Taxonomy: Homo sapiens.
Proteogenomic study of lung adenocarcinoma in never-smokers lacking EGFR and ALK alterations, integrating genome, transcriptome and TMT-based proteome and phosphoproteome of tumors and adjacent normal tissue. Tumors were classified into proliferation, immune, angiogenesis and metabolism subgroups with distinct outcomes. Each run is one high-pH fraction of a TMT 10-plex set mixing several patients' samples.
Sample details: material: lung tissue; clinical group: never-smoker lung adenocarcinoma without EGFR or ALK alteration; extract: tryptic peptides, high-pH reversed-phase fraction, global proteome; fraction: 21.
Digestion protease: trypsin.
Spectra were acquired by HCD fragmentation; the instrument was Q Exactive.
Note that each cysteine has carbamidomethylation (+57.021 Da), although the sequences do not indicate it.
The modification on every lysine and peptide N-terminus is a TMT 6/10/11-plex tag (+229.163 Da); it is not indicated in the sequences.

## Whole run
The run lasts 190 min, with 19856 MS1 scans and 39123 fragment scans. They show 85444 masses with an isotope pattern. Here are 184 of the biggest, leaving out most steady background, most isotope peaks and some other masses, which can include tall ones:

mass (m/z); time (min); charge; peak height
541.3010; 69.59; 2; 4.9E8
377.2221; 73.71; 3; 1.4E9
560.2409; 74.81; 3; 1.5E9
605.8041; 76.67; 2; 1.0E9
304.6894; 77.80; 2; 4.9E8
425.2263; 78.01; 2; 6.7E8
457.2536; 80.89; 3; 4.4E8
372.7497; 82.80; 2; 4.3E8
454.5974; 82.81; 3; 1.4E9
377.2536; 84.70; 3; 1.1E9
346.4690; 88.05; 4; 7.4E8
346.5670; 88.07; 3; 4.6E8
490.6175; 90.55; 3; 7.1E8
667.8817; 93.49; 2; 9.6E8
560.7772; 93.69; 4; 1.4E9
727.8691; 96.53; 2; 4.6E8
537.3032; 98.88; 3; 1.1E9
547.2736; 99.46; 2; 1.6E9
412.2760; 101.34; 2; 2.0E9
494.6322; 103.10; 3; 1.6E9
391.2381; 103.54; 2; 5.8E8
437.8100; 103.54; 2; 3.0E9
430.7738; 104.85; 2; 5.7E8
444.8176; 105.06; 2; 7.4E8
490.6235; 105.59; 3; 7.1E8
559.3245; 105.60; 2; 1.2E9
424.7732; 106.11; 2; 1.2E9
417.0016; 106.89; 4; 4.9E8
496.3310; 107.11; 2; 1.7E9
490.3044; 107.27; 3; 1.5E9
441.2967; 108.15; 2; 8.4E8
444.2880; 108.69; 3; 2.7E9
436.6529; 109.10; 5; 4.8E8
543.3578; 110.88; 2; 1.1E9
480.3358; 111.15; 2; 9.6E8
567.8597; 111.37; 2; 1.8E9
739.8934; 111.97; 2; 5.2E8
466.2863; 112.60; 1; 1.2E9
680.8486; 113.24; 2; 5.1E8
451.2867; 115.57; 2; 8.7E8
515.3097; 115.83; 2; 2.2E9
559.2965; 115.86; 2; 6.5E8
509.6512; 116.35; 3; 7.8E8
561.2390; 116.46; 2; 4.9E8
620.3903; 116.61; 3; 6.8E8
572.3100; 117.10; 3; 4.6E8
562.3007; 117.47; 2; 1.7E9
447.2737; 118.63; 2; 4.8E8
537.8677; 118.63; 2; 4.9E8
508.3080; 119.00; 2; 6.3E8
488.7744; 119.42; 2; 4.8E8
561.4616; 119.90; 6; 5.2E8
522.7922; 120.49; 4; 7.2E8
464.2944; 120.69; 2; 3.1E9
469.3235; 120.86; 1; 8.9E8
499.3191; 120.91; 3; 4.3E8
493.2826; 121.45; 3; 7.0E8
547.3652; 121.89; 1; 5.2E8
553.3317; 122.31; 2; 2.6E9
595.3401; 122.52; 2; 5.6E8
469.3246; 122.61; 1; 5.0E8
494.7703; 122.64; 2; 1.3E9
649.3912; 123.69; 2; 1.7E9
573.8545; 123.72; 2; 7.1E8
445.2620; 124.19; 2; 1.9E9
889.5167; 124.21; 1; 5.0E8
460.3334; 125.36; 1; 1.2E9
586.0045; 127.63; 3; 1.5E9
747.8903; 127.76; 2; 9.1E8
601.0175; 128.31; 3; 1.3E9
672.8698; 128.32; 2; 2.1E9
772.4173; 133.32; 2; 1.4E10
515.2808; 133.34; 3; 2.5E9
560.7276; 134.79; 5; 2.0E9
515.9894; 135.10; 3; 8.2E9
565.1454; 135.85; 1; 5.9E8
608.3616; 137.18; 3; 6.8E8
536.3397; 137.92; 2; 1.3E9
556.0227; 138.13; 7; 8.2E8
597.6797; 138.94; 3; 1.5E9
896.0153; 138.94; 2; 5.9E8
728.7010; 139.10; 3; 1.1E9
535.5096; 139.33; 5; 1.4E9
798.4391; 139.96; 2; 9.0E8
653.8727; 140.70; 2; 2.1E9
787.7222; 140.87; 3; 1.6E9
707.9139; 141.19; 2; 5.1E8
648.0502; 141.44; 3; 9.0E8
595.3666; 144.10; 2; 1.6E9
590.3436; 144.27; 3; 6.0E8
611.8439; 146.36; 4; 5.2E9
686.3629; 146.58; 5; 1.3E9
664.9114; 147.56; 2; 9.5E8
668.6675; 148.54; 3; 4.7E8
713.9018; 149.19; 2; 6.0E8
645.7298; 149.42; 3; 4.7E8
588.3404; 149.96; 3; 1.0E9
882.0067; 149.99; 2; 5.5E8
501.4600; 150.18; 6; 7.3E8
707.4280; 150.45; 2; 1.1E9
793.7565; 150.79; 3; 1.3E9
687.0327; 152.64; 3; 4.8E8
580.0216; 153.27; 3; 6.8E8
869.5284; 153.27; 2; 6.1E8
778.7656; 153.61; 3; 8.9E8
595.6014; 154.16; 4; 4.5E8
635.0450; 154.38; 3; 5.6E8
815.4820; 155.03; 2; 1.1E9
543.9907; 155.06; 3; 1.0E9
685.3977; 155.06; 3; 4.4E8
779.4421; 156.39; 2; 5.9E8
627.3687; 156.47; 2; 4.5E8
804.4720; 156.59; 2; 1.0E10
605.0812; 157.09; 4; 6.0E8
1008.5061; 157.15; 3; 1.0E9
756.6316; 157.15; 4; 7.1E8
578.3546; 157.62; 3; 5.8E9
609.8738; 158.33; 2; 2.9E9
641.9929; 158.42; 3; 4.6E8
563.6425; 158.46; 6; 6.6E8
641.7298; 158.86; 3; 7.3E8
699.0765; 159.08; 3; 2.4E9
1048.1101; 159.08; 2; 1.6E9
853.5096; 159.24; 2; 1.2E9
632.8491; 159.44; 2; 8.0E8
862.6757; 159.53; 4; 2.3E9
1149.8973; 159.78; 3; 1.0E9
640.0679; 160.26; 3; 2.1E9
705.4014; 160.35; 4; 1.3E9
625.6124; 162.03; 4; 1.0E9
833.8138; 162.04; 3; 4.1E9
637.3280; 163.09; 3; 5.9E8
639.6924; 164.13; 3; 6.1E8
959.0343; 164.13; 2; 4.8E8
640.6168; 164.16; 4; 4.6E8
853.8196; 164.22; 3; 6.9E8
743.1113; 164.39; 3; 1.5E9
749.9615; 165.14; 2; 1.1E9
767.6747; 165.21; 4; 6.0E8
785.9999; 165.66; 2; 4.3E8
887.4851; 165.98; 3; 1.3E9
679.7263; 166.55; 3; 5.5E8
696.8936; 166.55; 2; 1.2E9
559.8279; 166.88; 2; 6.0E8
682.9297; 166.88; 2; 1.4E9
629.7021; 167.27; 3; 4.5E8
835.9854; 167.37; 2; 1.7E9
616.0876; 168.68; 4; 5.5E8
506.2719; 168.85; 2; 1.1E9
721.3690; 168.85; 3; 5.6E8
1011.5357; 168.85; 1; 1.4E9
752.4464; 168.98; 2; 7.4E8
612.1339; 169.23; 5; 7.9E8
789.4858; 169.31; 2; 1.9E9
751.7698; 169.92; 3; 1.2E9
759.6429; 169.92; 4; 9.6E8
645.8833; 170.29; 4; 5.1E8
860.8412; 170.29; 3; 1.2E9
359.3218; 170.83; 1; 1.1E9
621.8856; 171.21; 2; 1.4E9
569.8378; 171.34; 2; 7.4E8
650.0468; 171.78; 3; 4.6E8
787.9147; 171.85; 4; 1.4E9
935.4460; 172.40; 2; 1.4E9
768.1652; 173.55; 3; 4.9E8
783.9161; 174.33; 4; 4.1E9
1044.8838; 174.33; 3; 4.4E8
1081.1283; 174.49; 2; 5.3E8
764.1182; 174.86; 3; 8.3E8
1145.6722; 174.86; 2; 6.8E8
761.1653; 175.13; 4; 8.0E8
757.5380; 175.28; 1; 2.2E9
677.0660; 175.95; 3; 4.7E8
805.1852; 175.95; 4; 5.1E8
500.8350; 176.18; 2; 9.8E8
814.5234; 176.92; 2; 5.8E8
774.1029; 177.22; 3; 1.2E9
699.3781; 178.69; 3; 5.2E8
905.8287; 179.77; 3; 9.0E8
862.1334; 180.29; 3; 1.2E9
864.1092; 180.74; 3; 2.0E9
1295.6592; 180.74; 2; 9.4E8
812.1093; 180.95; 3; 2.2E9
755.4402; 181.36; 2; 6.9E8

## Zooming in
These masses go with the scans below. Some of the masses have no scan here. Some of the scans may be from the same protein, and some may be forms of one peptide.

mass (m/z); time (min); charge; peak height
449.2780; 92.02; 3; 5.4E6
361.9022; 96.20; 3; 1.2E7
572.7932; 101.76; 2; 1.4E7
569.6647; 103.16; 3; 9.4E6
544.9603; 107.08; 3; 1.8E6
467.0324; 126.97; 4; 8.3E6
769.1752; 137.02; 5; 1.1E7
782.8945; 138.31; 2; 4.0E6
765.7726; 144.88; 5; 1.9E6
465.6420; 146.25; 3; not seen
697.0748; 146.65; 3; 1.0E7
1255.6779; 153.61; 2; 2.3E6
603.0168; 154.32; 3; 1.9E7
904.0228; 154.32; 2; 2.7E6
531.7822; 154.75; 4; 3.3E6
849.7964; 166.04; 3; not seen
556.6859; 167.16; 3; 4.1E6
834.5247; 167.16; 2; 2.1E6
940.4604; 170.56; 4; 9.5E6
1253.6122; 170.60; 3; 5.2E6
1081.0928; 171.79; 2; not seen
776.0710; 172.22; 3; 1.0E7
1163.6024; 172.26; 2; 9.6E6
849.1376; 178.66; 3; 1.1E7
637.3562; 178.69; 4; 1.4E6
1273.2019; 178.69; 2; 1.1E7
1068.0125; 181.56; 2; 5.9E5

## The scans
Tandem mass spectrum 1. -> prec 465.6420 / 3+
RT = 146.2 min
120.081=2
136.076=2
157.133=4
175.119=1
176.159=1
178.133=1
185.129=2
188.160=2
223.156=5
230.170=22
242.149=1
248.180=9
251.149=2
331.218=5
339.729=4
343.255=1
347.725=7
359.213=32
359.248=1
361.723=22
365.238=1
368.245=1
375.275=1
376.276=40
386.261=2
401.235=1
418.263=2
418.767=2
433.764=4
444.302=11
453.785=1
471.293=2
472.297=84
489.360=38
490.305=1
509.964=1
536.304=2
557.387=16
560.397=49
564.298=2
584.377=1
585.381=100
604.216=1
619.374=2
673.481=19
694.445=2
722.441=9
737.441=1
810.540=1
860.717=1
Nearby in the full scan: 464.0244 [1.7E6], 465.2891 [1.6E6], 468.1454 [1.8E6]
Interpretation: ELIHLALK (prob. 0.99)
Peaks accounted for:
ion	m/z
b3	585.381
b2	472.297
y3	560.397
y1	376.276
y2	489.360
b1	359.213
b4^2+	361.723
intact tag	230.170
y4	673.481
a3	557.387
a2	444.302
b4	722.441
a1	331.218
internal IH-CO	223.156
internal LA-CO	157.133
a4	694.445
internal LA	185.129
b5^2+	418.263
b5^2+ isotope	418.767
internal IH	251.149
y1-NH3	359.248
y5	810.540
b6^2+	453.785

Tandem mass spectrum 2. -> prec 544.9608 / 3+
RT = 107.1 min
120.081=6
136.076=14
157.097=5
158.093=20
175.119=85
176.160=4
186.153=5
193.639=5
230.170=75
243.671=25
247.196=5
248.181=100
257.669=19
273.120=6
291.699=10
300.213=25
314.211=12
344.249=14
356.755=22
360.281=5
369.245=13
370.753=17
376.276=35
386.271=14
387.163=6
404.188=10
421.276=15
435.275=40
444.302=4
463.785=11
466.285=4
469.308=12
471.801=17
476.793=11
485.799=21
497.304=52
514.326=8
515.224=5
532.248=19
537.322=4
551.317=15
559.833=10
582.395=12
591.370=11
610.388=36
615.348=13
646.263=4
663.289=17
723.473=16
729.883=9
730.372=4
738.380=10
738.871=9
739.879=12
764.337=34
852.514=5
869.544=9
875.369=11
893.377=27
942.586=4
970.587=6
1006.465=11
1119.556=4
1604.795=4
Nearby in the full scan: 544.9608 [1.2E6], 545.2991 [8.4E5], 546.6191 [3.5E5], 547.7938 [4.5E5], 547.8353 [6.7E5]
Interpretation: RQILETMQNDR (prob. 0.99)
Peaks accounted for:
ion	m/z
y1	175.119
intact tag	230.170
b2-NH3	497.304
b5^2+	435.275
b3-NH3	610.388
y6	764.337
y7	893.377
b6^2+	485.799
y1-NH3	158.093
b2^2+	257.669
y4	532.248
y5	663.289
b4^2+	370.753
b4-NH3	723.473
b7^2+	551.317
b1	386.271
b8^2+	615.348
b3^2+	314.211
b6-H2O^2+	476.793
y8	1006.465
y7-H2O	875.369
y3	404.188
b5	869.544
b10^2+	729.883
b2	514.326
y2-NH3	273.120
b6	970.587
y3-NH3	387.163
b1^2+	193.639
y4-NH3	515.224
b5-NH3	852.514
y5-NH3	646.263
y9	1119.556

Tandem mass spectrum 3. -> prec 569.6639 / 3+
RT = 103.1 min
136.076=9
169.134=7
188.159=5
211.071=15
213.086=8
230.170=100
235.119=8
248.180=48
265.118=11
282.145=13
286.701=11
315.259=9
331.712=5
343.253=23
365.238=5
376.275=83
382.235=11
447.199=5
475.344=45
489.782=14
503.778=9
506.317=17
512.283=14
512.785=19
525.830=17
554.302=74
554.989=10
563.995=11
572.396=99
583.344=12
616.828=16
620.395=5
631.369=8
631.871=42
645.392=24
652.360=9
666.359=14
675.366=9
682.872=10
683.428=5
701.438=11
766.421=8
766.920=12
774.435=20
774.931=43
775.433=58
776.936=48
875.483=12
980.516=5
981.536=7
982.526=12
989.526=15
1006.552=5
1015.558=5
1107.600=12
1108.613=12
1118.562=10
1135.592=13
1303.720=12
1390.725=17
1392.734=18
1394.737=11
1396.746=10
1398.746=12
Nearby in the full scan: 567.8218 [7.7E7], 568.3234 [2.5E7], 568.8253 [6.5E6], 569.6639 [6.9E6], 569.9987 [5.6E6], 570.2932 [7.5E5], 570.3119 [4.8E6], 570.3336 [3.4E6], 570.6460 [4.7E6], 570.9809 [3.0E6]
Interpretation: LYRETNEPVK (prob. 0.99)
Peaks accounted for:
ion	m/z
intact tag	230.170
y3	572.396
y1	376.275
y2	475.344
b3-NH3	645.392
b1	343.253
b4-NH3	774.435
b2	506.317
b8^2+	616.828
b6-NH3	989.526
b9^2+	666.359
b7	1135.592
a7 isotope	1108.613
a7	1107.600
b5-NH3	875.483
y4	701.438
y3^2+	286.701
precursor-NH3^3+	563.995
y9^2+	682.872
b7-NH3	1118.562
imm Y	136.076
b6^2+	503.778
a1	315.259
b6	1006.552
y4-H2O	683.428
b3^2+	331.712

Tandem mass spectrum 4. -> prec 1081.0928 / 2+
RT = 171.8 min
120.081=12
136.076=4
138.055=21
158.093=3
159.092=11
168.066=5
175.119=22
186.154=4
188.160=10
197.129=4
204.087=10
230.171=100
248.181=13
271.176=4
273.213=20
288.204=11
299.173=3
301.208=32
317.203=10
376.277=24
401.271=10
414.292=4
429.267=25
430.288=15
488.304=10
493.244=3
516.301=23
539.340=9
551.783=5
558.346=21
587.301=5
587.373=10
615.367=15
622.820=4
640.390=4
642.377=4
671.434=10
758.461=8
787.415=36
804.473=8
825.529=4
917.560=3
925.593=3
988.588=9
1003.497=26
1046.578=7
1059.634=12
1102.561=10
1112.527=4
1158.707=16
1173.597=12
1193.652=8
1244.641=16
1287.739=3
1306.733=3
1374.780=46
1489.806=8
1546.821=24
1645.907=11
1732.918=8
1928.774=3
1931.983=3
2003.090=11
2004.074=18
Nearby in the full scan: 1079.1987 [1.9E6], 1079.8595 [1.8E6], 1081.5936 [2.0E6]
Interpretation: AQSVGDSEVAAIGQLAFLR (prob. 0.99)
Peaks accounted for:
ion	m/z
intact tag	230.171
y13	1374.780
b6	787.415
b1	301.208
b8	1003.497
b2	429.267
y15	1546.821
b3	516.301
y1	175.119
a1	273.213
b11	1244.641
y11	1158.707
b4	615.367
y10	1059.634
b10	1173.597
imm F	120.081
y16	1645.907
y2	288.204
b9	1102.561
a3	488.304
a4	587.373
a2	401.271
y9	988.588
y17	1732.918
y7	804.473
y14	1489.806
y2-NH3	271.176
y12	1287.739
internal IGQ	299.173
y1-NH3	158.093
y8	917.560

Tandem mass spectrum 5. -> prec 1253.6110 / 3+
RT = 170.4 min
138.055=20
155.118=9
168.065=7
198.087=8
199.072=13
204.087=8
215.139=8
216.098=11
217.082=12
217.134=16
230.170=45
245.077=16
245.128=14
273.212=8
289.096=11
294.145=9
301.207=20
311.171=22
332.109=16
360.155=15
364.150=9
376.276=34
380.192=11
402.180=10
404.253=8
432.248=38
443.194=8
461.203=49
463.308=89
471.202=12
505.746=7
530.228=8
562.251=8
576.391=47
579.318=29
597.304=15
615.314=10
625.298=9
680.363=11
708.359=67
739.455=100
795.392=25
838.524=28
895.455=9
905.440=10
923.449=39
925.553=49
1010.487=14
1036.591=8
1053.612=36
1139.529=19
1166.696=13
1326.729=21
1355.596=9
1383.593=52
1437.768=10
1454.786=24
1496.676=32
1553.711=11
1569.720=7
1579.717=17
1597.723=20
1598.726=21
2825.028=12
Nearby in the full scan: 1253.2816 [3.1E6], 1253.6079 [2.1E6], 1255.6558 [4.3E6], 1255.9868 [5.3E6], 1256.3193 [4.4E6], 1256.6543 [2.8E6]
Interpretation: AMFESQSEDELTPFDM[+15.9949]SIQCIQSVYISK isolated at M+1 (prob. 0.80); else AMFESQSEDELTP[+15.9949]FDMSIQCIQSVYISK isolated at M+1 (prob. 0.15)
Positional isomers that this scan does not fully resolve.
Peaks accounted for (top candidate):
ion	m/z
y4	739.455
y2	463.308
b4	708.359
b10	1383.593
internal TPFD	461.203
y6	925.553
y3	576.391
intact tag	230.170
b6	923.449
b2	432.248
y7	1053.612
y1	376.276
b11	1496.676
b3	579.318
y5	838.524
b5	795.392
y10	1454.786
b12 isotope	1598.726
y9	1326.729
b1	301.207
b12	1597.723
b8	1139.529
b12-H2O	1579.717
internal PF-CO	217.134
internal SED	332.109
internal ED	245.077
internal PFD	360.155
internal PF	245.128
b7	1010.487
y8	1166.696
internal ES-H2O	199.072
internal ES	217.082
internal SQ	216.098
a4	680.363
internal QC	289.096
internal IQC	402.180
y10-NH3	1437.768
b6-H2O	905.440
a6	895.455
internal FES	364.150
a10	1355.596
internal SQ-H2O	198.087
y7-NH3	1036.591
internal LT	215.139
a1	273.212
a2	404.253

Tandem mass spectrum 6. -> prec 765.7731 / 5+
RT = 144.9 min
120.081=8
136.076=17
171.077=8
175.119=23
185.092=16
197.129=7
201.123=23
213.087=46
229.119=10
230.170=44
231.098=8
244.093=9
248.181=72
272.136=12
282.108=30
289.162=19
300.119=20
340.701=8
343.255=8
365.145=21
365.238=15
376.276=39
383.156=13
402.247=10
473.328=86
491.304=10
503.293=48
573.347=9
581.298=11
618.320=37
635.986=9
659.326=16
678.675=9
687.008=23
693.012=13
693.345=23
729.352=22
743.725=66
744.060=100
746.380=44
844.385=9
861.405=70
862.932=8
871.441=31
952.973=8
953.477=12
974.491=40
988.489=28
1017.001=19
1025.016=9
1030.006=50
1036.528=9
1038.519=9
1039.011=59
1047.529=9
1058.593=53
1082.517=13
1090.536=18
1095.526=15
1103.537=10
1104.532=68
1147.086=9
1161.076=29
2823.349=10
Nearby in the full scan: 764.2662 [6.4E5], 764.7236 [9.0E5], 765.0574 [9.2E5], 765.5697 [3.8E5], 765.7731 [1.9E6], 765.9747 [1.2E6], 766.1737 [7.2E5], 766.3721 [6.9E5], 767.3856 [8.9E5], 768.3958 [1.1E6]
Interpretation: DIASTPHELYRNDYATMLPDSTEIDQDTINR isolated at M+1 (prob. 0.99)
Peaks accounted for:
ion	m/z
y7	861.405
b17^2+	1104.532
b16^2+	1039.011
b16-H2O^2+	1030.006
y4	503.293
internal PD	213.087
intact tag	230.170
y6	746.380
y8	974.491
y5	618.320
b13^2+	871.441
internal PDS-H2O	282.108
b18^2+	1161.076
b15^2+	988.489
internal ID-CO	201.123
y1	175.119
b16^3+ isotope	693.345
y6-NH3	729.352
internal PDS	300.119
y2	289.162
imm Y	136.076
b15^3+	659.326
internal PD-CO	185.092
b17-H2O^2+	1095.526
b16^3+	693.012
y2-NH3	272.136
b14^2+ isotope	953.477
b13^3+	581.298
y3	402.247
y9	1103.537
internal ID	229.119
internal DQ	244.093
y7-NH3	844.385
b14^2+	952.973
internal TE	231.098
b13-NH3^2+	862.932

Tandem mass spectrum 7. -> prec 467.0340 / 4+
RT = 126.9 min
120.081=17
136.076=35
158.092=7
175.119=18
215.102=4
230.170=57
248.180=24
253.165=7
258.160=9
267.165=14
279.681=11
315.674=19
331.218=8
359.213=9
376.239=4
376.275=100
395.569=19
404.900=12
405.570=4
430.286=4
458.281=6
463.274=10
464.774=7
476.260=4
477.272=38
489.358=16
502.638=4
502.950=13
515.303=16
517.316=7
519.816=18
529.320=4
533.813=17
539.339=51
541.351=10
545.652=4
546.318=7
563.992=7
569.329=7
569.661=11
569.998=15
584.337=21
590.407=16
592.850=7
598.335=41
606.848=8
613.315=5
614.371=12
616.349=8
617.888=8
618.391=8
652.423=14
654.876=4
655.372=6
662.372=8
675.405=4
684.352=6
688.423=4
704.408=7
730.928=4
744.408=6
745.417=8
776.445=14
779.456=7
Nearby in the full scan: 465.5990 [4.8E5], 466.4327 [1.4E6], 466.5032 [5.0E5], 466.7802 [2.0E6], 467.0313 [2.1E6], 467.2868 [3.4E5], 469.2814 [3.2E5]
Interpretation: ERDALRLELYK isolated at M+1 (prob. 0.98)
Peaks accounted for:
ion	m/z
y1	376.275
intact tag	230.170
y2	539.339
b8-NH3^2+	598.335
b6-NH3^2+	477.272
imm Y	136.076
b3^2+	315.674
b7-NH3^2+	533.813
y3	652.423
b8^3+	404.900
b2^2+	258.160
b1	359.213
a1	331.218
y8^2+ isotope	618.391
y8^2+	617.888
b8^2+	606.848
y6-NH3^2+	517.316
b4-NH3	684.352
b9-NH3^2+ isotope	655.372
b3-NH3	613.315
b9-NH3^2+	654.876
y10^3+	502.638
y9^2+	675.405

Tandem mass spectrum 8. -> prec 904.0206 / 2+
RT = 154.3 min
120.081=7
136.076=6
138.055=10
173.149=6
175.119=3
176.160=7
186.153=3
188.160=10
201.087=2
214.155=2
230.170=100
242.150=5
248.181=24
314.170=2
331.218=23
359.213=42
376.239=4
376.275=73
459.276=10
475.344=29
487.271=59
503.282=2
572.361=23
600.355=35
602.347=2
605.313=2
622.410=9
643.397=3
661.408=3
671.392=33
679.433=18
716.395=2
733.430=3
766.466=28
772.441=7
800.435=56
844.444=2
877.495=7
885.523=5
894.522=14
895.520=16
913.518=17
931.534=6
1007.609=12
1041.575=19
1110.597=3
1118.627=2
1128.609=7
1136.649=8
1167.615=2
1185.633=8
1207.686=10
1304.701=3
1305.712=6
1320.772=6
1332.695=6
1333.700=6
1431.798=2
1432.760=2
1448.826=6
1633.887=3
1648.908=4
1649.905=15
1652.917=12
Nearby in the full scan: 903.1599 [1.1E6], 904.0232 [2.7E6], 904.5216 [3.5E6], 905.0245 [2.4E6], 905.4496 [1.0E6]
Interpretation: EQLAELQSGFVK (prob. 0.99)
Peaks accounted for:
ion	m/z
intact tag	230.170
y1	376.275
b2	487.271
b5	800.435
b1	359.213
b3	600.355
b4	671.392
y2	475.344
y5	766.466
a1	331.218
a3	572.361
b7	1041.575
y4	679.433
b6	913.518
y6 isotope	895.520
y6	894.522
y7	1007.609
a2	459.276
y9	1207.686
y3	622.410
y8	1136.649
b9	1185.633
a5	772.441
imm F	120.081
y6-NH3	877.495
b8	1128.609
b10 isotope	1333.700
b10	1332.695
y10	1320.772
y11	1448.826
a6	885.523
internal QL	242.150
a4	643.397
a10	1304.701
b8-H2O	1110.597
b9-H2O	1167.615
y11-NH3	1431.798
internal QL-CO	214.155
internal AE	201.087
internal LAE	314.170

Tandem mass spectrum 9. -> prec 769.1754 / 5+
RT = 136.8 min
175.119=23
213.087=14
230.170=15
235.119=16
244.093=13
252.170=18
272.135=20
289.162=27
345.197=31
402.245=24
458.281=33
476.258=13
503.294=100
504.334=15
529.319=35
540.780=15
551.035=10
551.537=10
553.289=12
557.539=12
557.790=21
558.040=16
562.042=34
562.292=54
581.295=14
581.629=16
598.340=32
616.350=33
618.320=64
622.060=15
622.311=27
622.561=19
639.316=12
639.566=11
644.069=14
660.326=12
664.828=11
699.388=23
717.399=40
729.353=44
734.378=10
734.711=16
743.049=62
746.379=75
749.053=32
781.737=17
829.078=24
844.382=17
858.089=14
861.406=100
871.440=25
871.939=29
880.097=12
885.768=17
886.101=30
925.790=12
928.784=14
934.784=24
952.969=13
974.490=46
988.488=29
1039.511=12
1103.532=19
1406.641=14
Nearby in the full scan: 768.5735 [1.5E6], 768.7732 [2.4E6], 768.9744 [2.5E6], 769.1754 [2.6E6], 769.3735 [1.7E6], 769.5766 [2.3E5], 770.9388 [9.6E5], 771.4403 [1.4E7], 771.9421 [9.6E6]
Interpretation: DIASTPHELYRNDYATM[+15.9949]LPDSTEIDQDTINR isolated at M+2 (prob. 0.85); else DIASTPHELYRNDYATMLP[+15.9949]DSTEIDQDTINR isolated at M+2 (prob. 0.15)
Positional isomers that this scan does not fully resolve.
Peaks accounted for (top candidate):
ion	m/z
y4	503.294
y7	861.406
y6	746.379
y5	618.320
y8	974.490
y6-NH3	729.353
b5	717.399
b3	529.319
b2	458.281
b4	616.350
b4-H2O	598.340
b1	345.197
b13^2+ isotope	871.939
b15^2+	988.488
y2	289.162
b13^2+	871.440
y3	402.245
y1	175.119
b5-H2O	699.388
y2-NH3	272.135
y9	1103.532
y7-NH3	844.382
b13^3+ isotope	581.629
internal PH	235.119
b8^2+	540.780
intact tag	230.170
y12	1406.641
internal PD	213.087
b13^3+	581.295
b7^2+	476.258
internal DQ	244.093
b14^2+	952.969

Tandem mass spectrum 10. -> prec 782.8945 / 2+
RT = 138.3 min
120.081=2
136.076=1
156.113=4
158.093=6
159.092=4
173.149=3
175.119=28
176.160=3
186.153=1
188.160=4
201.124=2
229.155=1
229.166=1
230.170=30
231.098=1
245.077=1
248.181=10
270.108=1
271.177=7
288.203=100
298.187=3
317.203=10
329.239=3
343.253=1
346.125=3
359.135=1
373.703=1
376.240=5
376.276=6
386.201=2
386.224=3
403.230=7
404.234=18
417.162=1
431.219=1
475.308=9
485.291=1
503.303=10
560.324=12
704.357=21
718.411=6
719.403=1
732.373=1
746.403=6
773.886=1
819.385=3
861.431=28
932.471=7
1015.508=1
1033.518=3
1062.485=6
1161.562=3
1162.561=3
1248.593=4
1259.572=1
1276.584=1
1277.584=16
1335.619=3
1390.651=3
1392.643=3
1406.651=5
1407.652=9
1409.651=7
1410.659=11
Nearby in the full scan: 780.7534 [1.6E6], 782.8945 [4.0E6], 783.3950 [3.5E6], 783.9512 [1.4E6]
Interpretation: SSVGWDATEDLR (prob. 0.99)
Peaks accounted for:
ion	m/z
y2	288.203
intact tag	230.170
b6	861.431
y1	175.119
y6	704.357
b2	404.234
b10	1277.584
b4	560.324
b3	503.303
b1	317.203
a3	475.308
y3	403.230
b7	932.471
y2-NH3	271.177
a5	718.411
y1-NH3	158.093
b5	746.403
y9	1062.485
a2	376.240
y11	1248.593
imm W	159.092
y7	819.385
internal TED	346.125
b9	1162.561
b8	1033.518
y10	1161.562
b2-H2O	386.224
y3-NH3	386.201
precursor-H2O^2+	773.886
internal GWD	359.135
b3-H2O	485.291
b10-H2O	1259.572
internal TE	231.098
b8-H2O	1015.508
internal ED	245.077
internal DATE	417.162

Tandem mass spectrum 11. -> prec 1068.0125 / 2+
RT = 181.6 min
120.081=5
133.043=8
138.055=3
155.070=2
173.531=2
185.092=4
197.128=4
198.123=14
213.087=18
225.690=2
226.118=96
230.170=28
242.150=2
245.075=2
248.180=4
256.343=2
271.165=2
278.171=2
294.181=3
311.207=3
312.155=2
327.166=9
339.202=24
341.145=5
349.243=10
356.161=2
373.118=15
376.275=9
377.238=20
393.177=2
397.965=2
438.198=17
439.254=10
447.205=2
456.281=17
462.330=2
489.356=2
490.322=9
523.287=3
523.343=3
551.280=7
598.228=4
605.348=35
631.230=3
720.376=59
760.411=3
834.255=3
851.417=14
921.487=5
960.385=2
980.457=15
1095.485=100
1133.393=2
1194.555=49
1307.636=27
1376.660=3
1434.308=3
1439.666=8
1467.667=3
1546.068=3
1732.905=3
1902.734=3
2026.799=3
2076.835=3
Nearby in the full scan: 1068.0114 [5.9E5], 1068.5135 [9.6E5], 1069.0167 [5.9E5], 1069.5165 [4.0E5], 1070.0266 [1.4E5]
Interpretation: FIDDMEDVLCPDPQIV (prob. 0.99)
Peaks accounted for:
ion	m/z
b7	1095.485
internal PQ	226.118
b4	720.376
b8	1194.555
b3	605.348
intact tag	230.170
b9	1307.636
internal PQI	339.202
b1	377.238
internal PD	213.087
internal PDPQ	438.198
y4	456.281
internal CPD	373.118
b6	980.457
b5	851.417
internal PQ-CO	198.123
y4-NH3	439.254
a1	349.243
b2	490.322
a10	1439.666
imm C(cam)	133.043
internal PDPQI	551.280
internal DPQ	341.145
imm F	120.081
internal PD-CO	185.092
b10	1467.667
a2	462.330
internal QI	242.150
internal ED	245.075

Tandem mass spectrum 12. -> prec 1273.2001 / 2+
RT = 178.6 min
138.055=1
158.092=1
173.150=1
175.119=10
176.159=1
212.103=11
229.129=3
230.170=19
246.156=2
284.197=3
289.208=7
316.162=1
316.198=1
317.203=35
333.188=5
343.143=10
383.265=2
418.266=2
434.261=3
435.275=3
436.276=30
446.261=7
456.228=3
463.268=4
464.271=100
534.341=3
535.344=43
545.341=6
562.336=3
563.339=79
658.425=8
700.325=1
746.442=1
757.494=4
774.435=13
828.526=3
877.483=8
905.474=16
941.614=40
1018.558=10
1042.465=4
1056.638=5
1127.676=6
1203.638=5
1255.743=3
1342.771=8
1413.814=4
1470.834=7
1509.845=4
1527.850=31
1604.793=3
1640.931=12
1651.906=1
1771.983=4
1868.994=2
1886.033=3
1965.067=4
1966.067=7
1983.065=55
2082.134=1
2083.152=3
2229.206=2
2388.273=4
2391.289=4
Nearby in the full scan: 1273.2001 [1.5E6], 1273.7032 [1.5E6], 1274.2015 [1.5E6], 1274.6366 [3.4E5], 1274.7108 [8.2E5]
Interpretation: SFVPNMIGGASQADLAVLVISAR (prob. 0.99)
Peaks accounted for:
ion	m/z
b2	464.271
b3	563.339
y20	1983.065
a3	535.344
y9	941.614
b1	317.203
y16	1527.850
a2	436.276
intact tag	230.170
b6	905.474
b5	774.435
y17	1640.931
internal PN	212.103
internal PNM	343.143
b7	1018.558
y1	175.119
y13	1342.771
y18-H2O^2+	877.483
y6	658.425
b2-H2O	446.261
y15	1470.834
a1	289.208
y20-H2O isotope	1966.067
y11	1127.676
y5	545.341
b10	1203.638
y10	1056.638
y3	333.188
y18	1771.983
y20-H2O	1965.067
y16-H2O	1509.845
y14	1413.814
y7	757.494
y8	828.526
b14	1604.793
y19	1886.033
y12	1255.743
y2-NH3	229.129
internal LAV	284.197
internal PNMI	456.228
y21 isotope	2083.152
internal AVLV	383.265
y22	2229.206
y2	246.156
y19-NH3	1868.994
a5	746.442
y1-NH3	158.092
y21	2082.134
y3-NH3	316.162

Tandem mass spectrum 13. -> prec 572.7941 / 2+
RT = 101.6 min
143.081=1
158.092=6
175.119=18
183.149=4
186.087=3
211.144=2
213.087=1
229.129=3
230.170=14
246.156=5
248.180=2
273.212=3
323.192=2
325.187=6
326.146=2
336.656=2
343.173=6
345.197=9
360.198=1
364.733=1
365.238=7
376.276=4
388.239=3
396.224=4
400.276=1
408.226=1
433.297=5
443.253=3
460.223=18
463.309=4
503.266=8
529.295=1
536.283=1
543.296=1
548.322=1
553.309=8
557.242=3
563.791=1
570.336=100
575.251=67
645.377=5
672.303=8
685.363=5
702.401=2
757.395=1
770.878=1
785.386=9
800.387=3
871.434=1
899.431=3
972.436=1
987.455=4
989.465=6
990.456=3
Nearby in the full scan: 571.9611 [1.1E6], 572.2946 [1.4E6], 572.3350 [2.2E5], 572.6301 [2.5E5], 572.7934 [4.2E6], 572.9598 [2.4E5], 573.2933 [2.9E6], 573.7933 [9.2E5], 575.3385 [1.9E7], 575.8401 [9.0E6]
Interpretation: DDDPLNAR (prob. 0.99)
Peaks accounted for:
ion	m/z
y5	570.336
b3	575.251
y1	175.119
b2	460.223
intact tag	230.170
b5	785.386
b1	345.197
y5-NH3	553.309
b4	672.303
y1-NH3	158.092
y3-NH3	343.173
internal PLN	325.187
y2	246.156
y6	685.363
internal PLNA	396.224
internal PL-CO	183.149
b6	899.431
y2-NH3	229.129
y7	800.387
b3-H2O	557.242
internal NA	186.087
internal PL	211.144
y3	360.198
a5	757.395
a6	871.434
internal DP	213.087
precursor-H2O^2+	563.791

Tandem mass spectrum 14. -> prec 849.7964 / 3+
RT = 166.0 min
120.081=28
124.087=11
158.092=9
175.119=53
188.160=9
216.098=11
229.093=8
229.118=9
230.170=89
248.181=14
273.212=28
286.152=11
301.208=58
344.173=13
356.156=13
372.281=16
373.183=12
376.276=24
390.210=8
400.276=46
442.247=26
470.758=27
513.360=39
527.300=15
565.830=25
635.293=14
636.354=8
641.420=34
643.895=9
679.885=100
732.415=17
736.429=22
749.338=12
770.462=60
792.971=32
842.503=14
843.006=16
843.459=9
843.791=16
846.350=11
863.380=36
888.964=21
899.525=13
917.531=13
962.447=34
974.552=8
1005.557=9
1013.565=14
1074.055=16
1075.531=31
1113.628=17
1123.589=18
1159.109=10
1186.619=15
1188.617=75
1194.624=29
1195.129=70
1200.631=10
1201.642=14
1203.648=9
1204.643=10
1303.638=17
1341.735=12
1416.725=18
Interpretation: AVLQEFGRIDILVNNGGMSQR isolated at M+1 (prob. 0.99)
Peaks accounted for:
ion	m/z
b10^2+	679.885
intact tag	230.170
y11	1188.617
b5	770.462
b1	301.208
y1	175.119
b2	400.276
b3	513.360
y8	863.380
b4	641.420
y9	962.447
b12^2+	792.971
y10	1075.531
a1	273.212
imm F	120.081
b8^2+	565.830
b11^2+	736.429
y16^2+	888.964
y13	1416.725
y20^2+	1123.589
b8-NH3	1113.628
y12	1303.638
precursor-NH3^3+	843.791
a2	372.281
b13^2+ isotope	843.006
y19^2+	1074.055
b17^2+	1013.565
y6	635.293
b13^2+	842.503
b14^2+	899.525
b6	917.531
b10-NH3	1341.735
y3-NH3	373.183
y7	749.338
y8-NH3	846.350
y2-NH3	286.152
internal SQ	216.098
precursor-H2O^3+	843.459
y1-NH3	158.092
internal ID	229.118
internal NN	229.093
y3	390.210
b7	974.552

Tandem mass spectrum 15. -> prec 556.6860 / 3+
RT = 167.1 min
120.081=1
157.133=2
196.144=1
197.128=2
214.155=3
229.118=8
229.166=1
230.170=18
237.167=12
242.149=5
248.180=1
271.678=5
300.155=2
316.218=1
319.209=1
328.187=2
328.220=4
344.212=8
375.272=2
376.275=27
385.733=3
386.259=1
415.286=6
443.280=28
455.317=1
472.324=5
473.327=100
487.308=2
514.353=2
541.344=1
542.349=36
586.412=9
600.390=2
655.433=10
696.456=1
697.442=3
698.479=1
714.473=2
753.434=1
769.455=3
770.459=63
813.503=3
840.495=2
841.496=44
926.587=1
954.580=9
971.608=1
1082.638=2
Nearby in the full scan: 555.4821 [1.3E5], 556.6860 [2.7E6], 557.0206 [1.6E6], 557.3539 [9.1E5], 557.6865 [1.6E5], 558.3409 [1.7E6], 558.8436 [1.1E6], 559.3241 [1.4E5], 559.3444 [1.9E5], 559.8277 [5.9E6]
Interpretation: NVVLDALQLPK (prob. 0.99)
Peaks accounted for:
ion	m/z
y2	473.327
b5	770.459
b6	841.496
b3	542.349
b2	443.280
y1	376.275
intact tag	230.170
y2^2+	237.167
b4	655.433
b7	954.580
y3	586.412
b1	344.212
internal LD	229.118
a2	415.286
internal LQ	242.149
y4-NH3	697.442
internal LQ-CO	214.155
a6	813.503
y4	714.473
b8	1082.638
a3	514.353
internal LDA	300.155
internal VLD	328.187
b5-NH3	753.434
a7	926.587
y4-H2O	696.456
y2-H2O	455.317
a1	316.218

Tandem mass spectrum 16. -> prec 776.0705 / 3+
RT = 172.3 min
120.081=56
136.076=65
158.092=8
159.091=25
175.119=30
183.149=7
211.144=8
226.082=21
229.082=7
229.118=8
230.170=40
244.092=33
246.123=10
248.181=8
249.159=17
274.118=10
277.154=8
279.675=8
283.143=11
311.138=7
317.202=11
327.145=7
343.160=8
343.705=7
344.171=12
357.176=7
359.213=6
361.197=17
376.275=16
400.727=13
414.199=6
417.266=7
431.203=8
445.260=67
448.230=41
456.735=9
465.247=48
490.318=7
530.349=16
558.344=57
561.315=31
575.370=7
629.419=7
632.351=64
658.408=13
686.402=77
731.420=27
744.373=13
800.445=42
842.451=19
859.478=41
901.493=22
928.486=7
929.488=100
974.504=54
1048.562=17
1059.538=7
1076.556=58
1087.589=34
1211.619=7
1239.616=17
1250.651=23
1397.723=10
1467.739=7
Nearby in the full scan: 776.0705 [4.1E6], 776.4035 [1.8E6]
Interpretation: SQLQNEFYLDQVALSWR (prob. 0.99)
Peaks accounted for:
ion	m/z
b6	929.488
b4	686.402
b2	445.260
imm Y	136.076
y5	632.351
b7	1076.556
b3	558.344
imm F	120.081
y8	974.504
b5	800.445
y3	448.230
y7	859.478
intact tag	230.170
y9	1087.589
internal NE	244.092
y4	561.315
y1	175.119
y6	731.420
imm W	159.091
y10	1250.651
a6	901.493
internal NE-H2O	226.082
y7-NH3	842.451
internal YL-CO	249.159
y2	361.197
b8	1239.616
a7	1048.562
a3	530.349
a4	658.408
y2-NH3	344.171
internal FY-CO	283.143
b1	317.202
internal SW	274.118
internal SW-CO	246.123
y11	1397.723
y3-NH3	431.203
y1-NH3	158.092
internal YL	277.154
internal DQV	343.160
internal LD	229.118
internal LDQ	357.176
b10	1467.739
b7-NH3	1059.538
a2	417.266
internal FY	311.138
a8	1211.619
internal DQVA	414.199

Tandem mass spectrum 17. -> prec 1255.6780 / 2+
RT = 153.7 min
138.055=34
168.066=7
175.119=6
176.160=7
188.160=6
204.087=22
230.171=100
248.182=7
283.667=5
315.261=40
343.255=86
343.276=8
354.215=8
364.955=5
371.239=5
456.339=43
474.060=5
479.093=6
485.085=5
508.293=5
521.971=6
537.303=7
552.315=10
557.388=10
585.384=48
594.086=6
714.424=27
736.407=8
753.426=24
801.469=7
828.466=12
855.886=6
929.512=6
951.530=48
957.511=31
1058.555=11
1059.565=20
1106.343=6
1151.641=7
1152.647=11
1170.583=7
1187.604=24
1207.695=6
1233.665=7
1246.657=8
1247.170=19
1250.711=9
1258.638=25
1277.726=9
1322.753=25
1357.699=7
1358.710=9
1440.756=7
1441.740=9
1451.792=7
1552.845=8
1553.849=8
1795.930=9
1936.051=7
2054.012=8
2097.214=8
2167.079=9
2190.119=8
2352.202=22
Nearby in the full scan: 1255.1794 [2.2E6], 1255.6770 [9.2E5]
Interpretation: LLEENETEAVTVPTPSPTPVR isolated at M+2 (prob. 0.99)
Peaks accounted for:
ion	m/z
intact tag	230.171
b1	343.255
y9	951.530
b3	585.384
b2	456.339
a1	315.261
b6	957.511
b4	714.424
b9	1258.638
y7	753.426
b8	1187.604
b7 isotope	1059.565
b5	828.466
b7	1058.555
y11 isotope	1152.647
a3	557.388
y5-NH3	552.315
b11-NH3	1441.740
b10 isotope	1358.710
y12	1250.711
y7-NH3	736.407
y3-NH3	354.215
b10	1357.699
y11	1151.641
b8-NH3	1170.583
b11-H2O	1440.756
y1	175.119
a6	929.512
y3	371.239

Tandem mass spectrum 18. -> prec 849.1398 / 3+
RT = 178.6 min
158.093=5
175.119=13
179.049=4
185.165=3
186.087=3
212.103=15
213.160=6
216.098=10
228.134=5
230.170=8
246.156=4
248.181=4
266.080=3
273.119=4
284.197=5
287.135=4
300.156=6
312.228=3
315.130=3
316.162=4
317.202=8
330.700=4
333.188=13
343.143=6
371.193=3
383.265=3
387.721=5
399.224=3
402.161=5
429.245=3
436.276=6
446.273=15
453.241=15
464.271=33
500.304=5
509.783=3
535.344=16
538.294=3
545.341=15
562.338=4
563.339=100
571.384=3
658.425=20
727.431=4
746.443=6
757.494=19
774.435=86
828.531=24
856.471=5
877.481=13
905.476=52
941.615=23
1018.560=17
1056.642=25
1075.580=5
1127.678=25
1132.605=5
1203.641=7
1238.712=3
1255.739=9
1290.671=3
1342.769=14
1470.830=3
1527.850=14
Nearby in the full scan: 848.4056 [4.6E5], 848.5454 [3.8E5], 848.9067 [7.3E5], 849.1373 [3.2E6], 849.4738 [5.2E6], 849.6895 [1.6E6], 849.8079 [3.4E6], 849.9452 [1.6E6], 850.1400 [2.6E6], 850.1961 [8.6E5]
The same neutral mass as scan 12, in a different charge state and at about the same time. The peaks in common include scan 12's y8, y9, y10, y11, y12, y13, y15 and y16.
Interpretation: SFVPNMIGGASQADLAVLVISAR (prob. 0.99)
Peaks accounted for:
ion	m/z
b3	563.339
b5	774.435
b6	905.476
b2	464.271
y11	1127.678
y10	1056.642
y8	828.531
y9	941.615
y6	658.425
y7	757.494
b7	1018.560
a3	535.344
y4	446.273
internal PN	212.103
y5	545.341
y16	1527.850
y13	1342.769
y3	333.188
y1	175.119
y18-H2O^2+	877.481
internal SQ	216.098
y12	1255.739
b1	317.202
intact tag	230.170
b10	1203.641
internal PNM	343.143
a5	746.443
internal ADL	300.156
a2	436.276
internal VL	213.160
internal LAV	284.197
b8	1075.580
b9	1132.605
internal IGG	228.134
y1-NH3	158.093
internal SQAD	402.161
y3-NH3	316.162
y2	246.156
internal ASQ	287.135
internal GGAS	273.119
internal AVLV	383.265
y15	1470.830
internal DLAV	399.224
internal VL-CO	185.165
internal VLV	312.228
y4-NH3	429.245
internal ADLA	371.193
internal GGA	186.087
y12-NH3	1238.712
b11	1290.671
internal QAD	315.130

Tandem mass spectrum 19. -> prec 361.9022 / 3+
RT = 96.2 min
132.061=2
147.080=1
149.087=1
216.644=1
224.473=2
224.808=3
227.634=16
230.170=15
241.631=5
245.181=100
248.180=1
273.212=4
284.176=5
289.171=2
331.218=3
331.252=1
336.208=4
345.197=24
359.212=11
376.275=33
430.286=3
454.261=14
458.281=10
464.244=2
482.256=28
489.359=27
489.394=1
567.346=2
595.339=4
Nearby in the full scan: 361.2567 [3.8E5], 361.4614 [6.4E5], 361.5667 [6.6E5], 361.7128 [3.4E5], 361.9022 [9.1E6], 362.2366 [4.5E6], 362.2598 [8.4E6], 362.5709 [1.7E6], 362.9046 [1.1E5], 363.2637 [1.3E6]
Interpretation: GPGPGIK (prob. 0.70)
Peaks accounted for:
ion	m/z
y2^2+	245.181
y1	376.275
y2	489.359
intact tag	230.170
b5	595.339
a5	567.346

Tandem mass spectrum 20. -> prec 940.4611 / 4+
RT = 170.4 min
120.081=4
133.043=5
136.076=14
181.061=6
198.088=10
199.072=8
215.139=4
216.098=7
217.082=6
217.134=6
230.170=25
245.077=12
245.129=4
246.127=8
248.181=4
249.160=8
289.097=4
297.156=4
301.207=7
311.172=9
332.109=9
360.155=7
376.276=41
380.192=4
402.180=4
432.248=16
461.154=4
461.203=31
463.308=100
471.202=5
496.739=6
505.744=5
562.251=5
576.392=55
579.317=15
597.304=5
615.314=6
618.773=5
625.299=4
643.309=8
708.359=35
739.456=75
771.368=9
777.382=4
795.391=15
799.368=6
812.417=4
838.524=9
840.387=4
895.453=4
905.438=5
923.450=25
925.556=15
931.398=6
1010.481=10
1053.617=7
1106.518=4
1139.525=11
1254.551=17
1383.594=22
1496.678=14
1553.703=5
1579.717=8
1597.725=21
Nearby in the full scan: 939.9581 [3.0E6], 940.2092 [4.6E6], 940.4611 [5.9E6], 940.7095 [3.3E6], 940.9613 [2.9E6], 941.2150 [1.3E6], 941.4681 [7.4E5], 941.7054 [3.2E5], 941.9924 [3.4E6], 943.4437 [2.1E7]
Interpretation: AMFESQSEDELTPFDM[+15.9949]SIQCIQSVYISK isolated at M+1 (prob. 0.80); else AMFESQSEDELTP[+15.9949]FDMSIQCIQSVYISK isolated at M+1 (prob. 0.15)
Positional isomers that this scan does not fully resolve.
Peaks accounted for (top candidate):
ion	m/z
y2	463.308
y4	739.456
y3	576.392
y1	376.276
b4	708.359
internal TPFD	461.203
b6	923.450
intact tag	230.170
b10	1383.594
b12	1597.725
b9	1254.551
b2	432.248
b3	579.317
b5	795.391
y6	925.556
imm Y	136.076
b11	1496.678
internal ED	245.077
b8	1139.525
internal SQ-H2O	198.088
b7	1010.481
internal SED	332.109
y5	838.524
internal ES-H2O	199.072
b12-H2O	1579.717
internal PFD	360.155
b1	301.207
internal SQ	216.098
y7	1053.617
internal ES	217.082
internal PF-CO	217.134
b6-H2O	905.438
imm C(cam)	133.043
internal PF	245.129
internal LT	215.139
b5-H2O	777.382
internal IQC	402.180
internal QC	289.097
a6	895.453
imm F	120.081
internal SEDE	461.154

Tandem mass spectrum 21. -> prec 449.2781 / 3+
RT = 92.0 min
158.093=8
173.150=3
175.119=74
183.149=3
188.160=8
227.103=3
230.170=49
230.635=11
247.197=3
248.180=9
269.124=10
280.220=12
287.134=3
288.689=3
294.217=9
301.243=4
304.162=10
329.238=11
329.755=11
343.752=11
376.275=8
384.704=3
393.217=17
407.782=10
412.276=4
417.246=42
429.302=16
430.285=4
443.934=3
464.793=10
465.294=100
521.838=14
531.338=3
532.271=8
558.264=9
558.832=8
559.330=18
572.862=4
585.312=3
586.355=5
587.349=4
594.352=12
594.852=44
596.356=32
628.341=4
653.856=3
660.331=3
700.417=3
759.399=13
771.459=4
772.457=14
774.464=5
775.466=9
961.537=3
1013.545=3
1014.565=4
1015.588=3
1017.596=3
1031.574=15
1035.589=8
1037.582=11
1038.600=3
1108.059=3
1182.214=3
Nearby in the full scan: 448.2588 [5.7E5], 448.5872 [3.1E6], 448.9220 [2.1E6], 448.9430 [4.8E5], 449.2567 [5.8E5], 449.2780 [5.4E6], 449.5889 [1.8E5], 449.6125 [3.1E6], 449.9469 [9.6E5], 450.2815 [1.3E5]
Interpretation: KVQDLER (prob. 0.98)
Peaks accounted for:
ion	m/z
b4^2+	465.294
y1	175.119
intact tag	230.170
y3	417.246
b5^2+	521.838
y6	759.399
b2^2+	343.752
y2	304.162
b3^2+	407.782
b1^2+	294.217
y1-NH3	158.093
y4	532.271
b6^2+	586.355
y5	660.331
y2-NH3	287.134

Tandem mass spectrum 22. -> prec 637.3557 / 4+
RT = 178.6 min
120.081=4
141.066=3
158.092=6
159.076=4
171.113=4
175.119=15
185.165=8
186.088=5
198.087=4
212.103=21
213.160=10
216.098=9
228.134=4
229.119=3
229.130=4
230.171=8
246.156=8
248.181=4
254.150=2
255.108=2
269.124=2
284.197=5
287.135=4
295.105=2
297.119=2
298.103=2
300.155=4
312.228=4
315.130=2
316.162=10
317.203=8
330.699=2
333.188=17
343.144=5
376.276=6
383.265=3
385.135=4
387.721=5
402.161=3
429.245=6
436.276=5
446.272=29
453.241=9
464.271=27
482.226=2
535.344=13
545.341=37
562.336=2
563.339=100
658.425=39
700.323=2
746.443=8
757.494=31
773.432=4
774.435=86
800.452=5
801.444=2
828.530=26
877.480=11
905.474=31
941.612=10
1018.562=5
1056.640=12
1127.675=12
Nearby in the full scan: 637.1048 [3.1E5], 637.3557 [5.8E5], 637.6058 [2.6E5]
Interpretation: SFVPNMIGGASQADLAVLVISAR isolated at M+1 (prob. 0.99)
Peaks accounted for:
ion	m/z
b3	563.339
b5	774.435
y6	658.425
y5	545.341
b6	905.474
y7	757.494
y4	446.272
b2	464.271
y8	828.530
internal PN	212.103
y3	333.188
y1	175.119
a3	535.344
y10	1056.640
y11	1127.675
y18-H2O^2+	877.480
internal VL	213.160
y9	941.612
y3-NH3	316.162
internal SQ	216.098
internal VL-CO	185.165
b1	317.203
a5	746.443
y2	246.156
intact tag	230.171
y4-NH3	429.245
y1-NH3	158.092
b7	1018.562
a2	436.276
internal PNM	343.144
internal GGA	186.088
internal LAV	284.197
internal ADL	300.155
internal IGG	228.134
internal AS	159.076
imm F	120.081
y2-NH3	229.130
internal IG	171.113
internal ASQ	287.135
internal SQ-H2O	198.087
internal VLV	312.228
internal SQAD	402.161
internal AS-H2O	141.066
internal AVLV	383.265
internal DL	229.119
internal ASQ-H2O	269.124
internal QAD	315.130

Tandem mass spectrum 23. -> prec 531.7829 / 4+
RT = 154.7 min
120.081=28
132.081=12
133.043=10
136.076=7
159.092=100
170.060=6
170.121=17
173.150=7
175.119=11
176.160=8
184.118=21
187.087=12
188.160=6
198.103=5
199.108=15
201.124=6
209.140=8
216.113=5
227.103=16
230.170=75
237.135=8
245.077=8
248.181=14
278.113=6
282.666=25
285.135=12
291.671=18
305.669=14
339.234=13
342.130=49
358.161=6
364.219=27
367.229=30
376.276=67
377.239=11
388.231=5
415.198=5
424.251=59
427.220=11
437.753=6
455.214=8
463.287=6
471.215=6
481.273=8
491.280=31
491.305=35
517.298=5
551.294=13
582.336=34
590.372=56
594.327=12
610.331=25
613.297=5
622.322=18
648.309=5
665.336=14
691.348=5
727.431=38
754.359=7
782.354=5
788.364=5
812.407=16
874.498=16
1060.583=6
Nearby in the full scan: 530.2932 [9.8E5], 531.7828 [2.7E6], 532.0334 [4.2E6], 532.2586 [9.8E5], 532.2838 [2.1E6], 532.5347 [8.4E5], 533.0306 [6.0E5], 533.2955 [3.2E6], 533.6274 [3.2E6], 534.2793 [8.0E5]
Interpretation: HGWPEDIWFHVDK (prob. 0.99)
Peaks accounted for:
ion	m/z
imm W	159.092
intact tag	230.170
y1	376.276
b2	424.251
y3	590.372
internal PED	342.130
y4	727.431
y2	491.305
a3	582.336
b1	367.229
imm F	120.081
y4^2+	364.219
b3	610.331
b1^2+	184.118
y5	874.498
internal PE	227.103
internal PE-CO	199.108
b3^2+	305.669
a1	339.234
internal FH	285.135
internal HV-CO	209.140
internal PEDI	455.214
internal HV	237.135
internal ED	245.077
y5^2+	437.753
y6	1060.583
internal WFH	471.215
internal EDI	358.161
internal PEDIWF	788.364
internal DIW	415.198

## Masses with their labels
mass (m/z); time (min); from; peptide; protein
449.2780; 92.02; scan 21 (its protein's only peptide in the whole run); KVQDLER; ACE (rests on one peptide)
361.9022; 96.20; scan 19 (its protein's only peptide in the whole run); GPGPGIK (uncertain); ST6GAL1, if the peptide is right (rests on one peptide)
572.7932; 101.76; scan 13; DDDPLNAR; COL6A2
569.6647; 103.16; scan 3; LYRETNEPVK; XRCC6
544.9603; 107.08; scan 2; RQILETMQNDR; GOLGA2
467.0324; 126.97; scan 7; ERDALRLELYK isolated at M+1; GOLGA2
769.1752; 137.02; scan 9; DIASTPHELYRNDYATM[+15.9949]LPDSTEIDQDTINR isolated at M+2 (site uncertain); COL6A2
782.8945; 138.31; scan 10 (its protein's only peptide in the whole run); SSVGWDATEDLR; ARHGAP25 (rests on one peptide)
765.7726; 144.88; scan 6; DIASTPHELYRNDYATMLPDSTEIDQDTINR isolated at M+1; COL6A2
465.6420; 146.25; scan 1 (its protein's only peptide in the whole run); ELIHLALK; PIGN (rests on one peptide)
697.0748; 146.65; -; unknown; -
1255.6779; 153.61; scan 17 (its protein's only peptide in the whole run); LLEENETEAVTVPTPSPTPVR isolated at M+2; BAIAP2L1 (rests on one peptide)
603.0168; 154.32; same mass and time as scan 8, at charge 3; EQLAELQSGFVK; GOLGA2
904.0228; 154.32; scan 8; EQLAELQSGFVK; GOLGA2
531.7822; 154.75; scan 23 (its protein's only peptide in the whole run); HGWPEDIWFHVDK; CCDC25 (rests on one peptide)
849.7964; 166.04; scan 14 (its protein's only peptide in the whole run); AVLQEFGRIDILVNNGGMSQR isolated at M+1; DHRS7 (rests on one peptide)
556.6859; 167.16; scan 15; NVVLDALQLPK; FBXL18
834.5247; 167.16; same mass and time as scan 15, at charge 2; NVVLDALQLPK; FBXL18
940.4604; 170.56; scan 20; AMFESQSEDELTPFDM[+15.9949]SIQCIQSVYISK isolated at M+1 (site uncertain); XRCC6
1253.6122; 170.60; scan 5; AMFESQSEDELTPFDM[+15.9949]SIQCIQSVYISK isolated at M+1 (site uncertain); XRCC6
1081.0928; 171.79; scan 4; AQSVGDSEVAAIGQLAFLR; FBXL18
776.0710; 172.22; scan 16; SQLQNEFYLDQVALSWR; COL6A2
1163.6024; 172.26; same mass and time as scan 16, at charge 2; SQLQNEFYLDQVALSWR; COL6A2
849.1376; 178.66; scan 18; SFVPNMIGGASQADLAVLVISAR; GSPT1 (or a close relative)
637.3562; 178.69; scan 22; SFVPNMIGGASQADLAVLVISAR isolated at M+1; GSPT1 (or a close relative)
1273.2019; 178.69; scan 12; SFVPNMIGGASQADLAVLVISAR; GSPT1 (or a close relative)
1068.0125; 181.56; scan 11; FIDDMEDVLCPDPQIV; COL6A2

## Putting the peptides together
- Scans 2, 7 and 8: 3 peptides of Golgin subfamily A member 2 (GOLGA2, Q08379). These scans cover residues 292-302, 522-532 and 547-558 of its 1002 residues.
- Scans 3, 5 and 20: 2 peptides of X-ray repair cross-complementing protein 6 (XRCC6, P12956). These scans cover residues 47-74 and 288-297 of its 609 residues.
- Scans 4 and 15: 2 peptides of F-box/LRR-repeat protein 18 (FBXL18, Q96ME1). These scans cover residues 289-299 and 516-534 of its 718 residues.
- Scans 6, 9, 11, 13 and 16: 4 peptides of Collagen alpha-2(VI) chain (COL6A2, P12110). These scans cover residues 79-95, 203-233, 797-812 and 869-876 of its 1019 residues.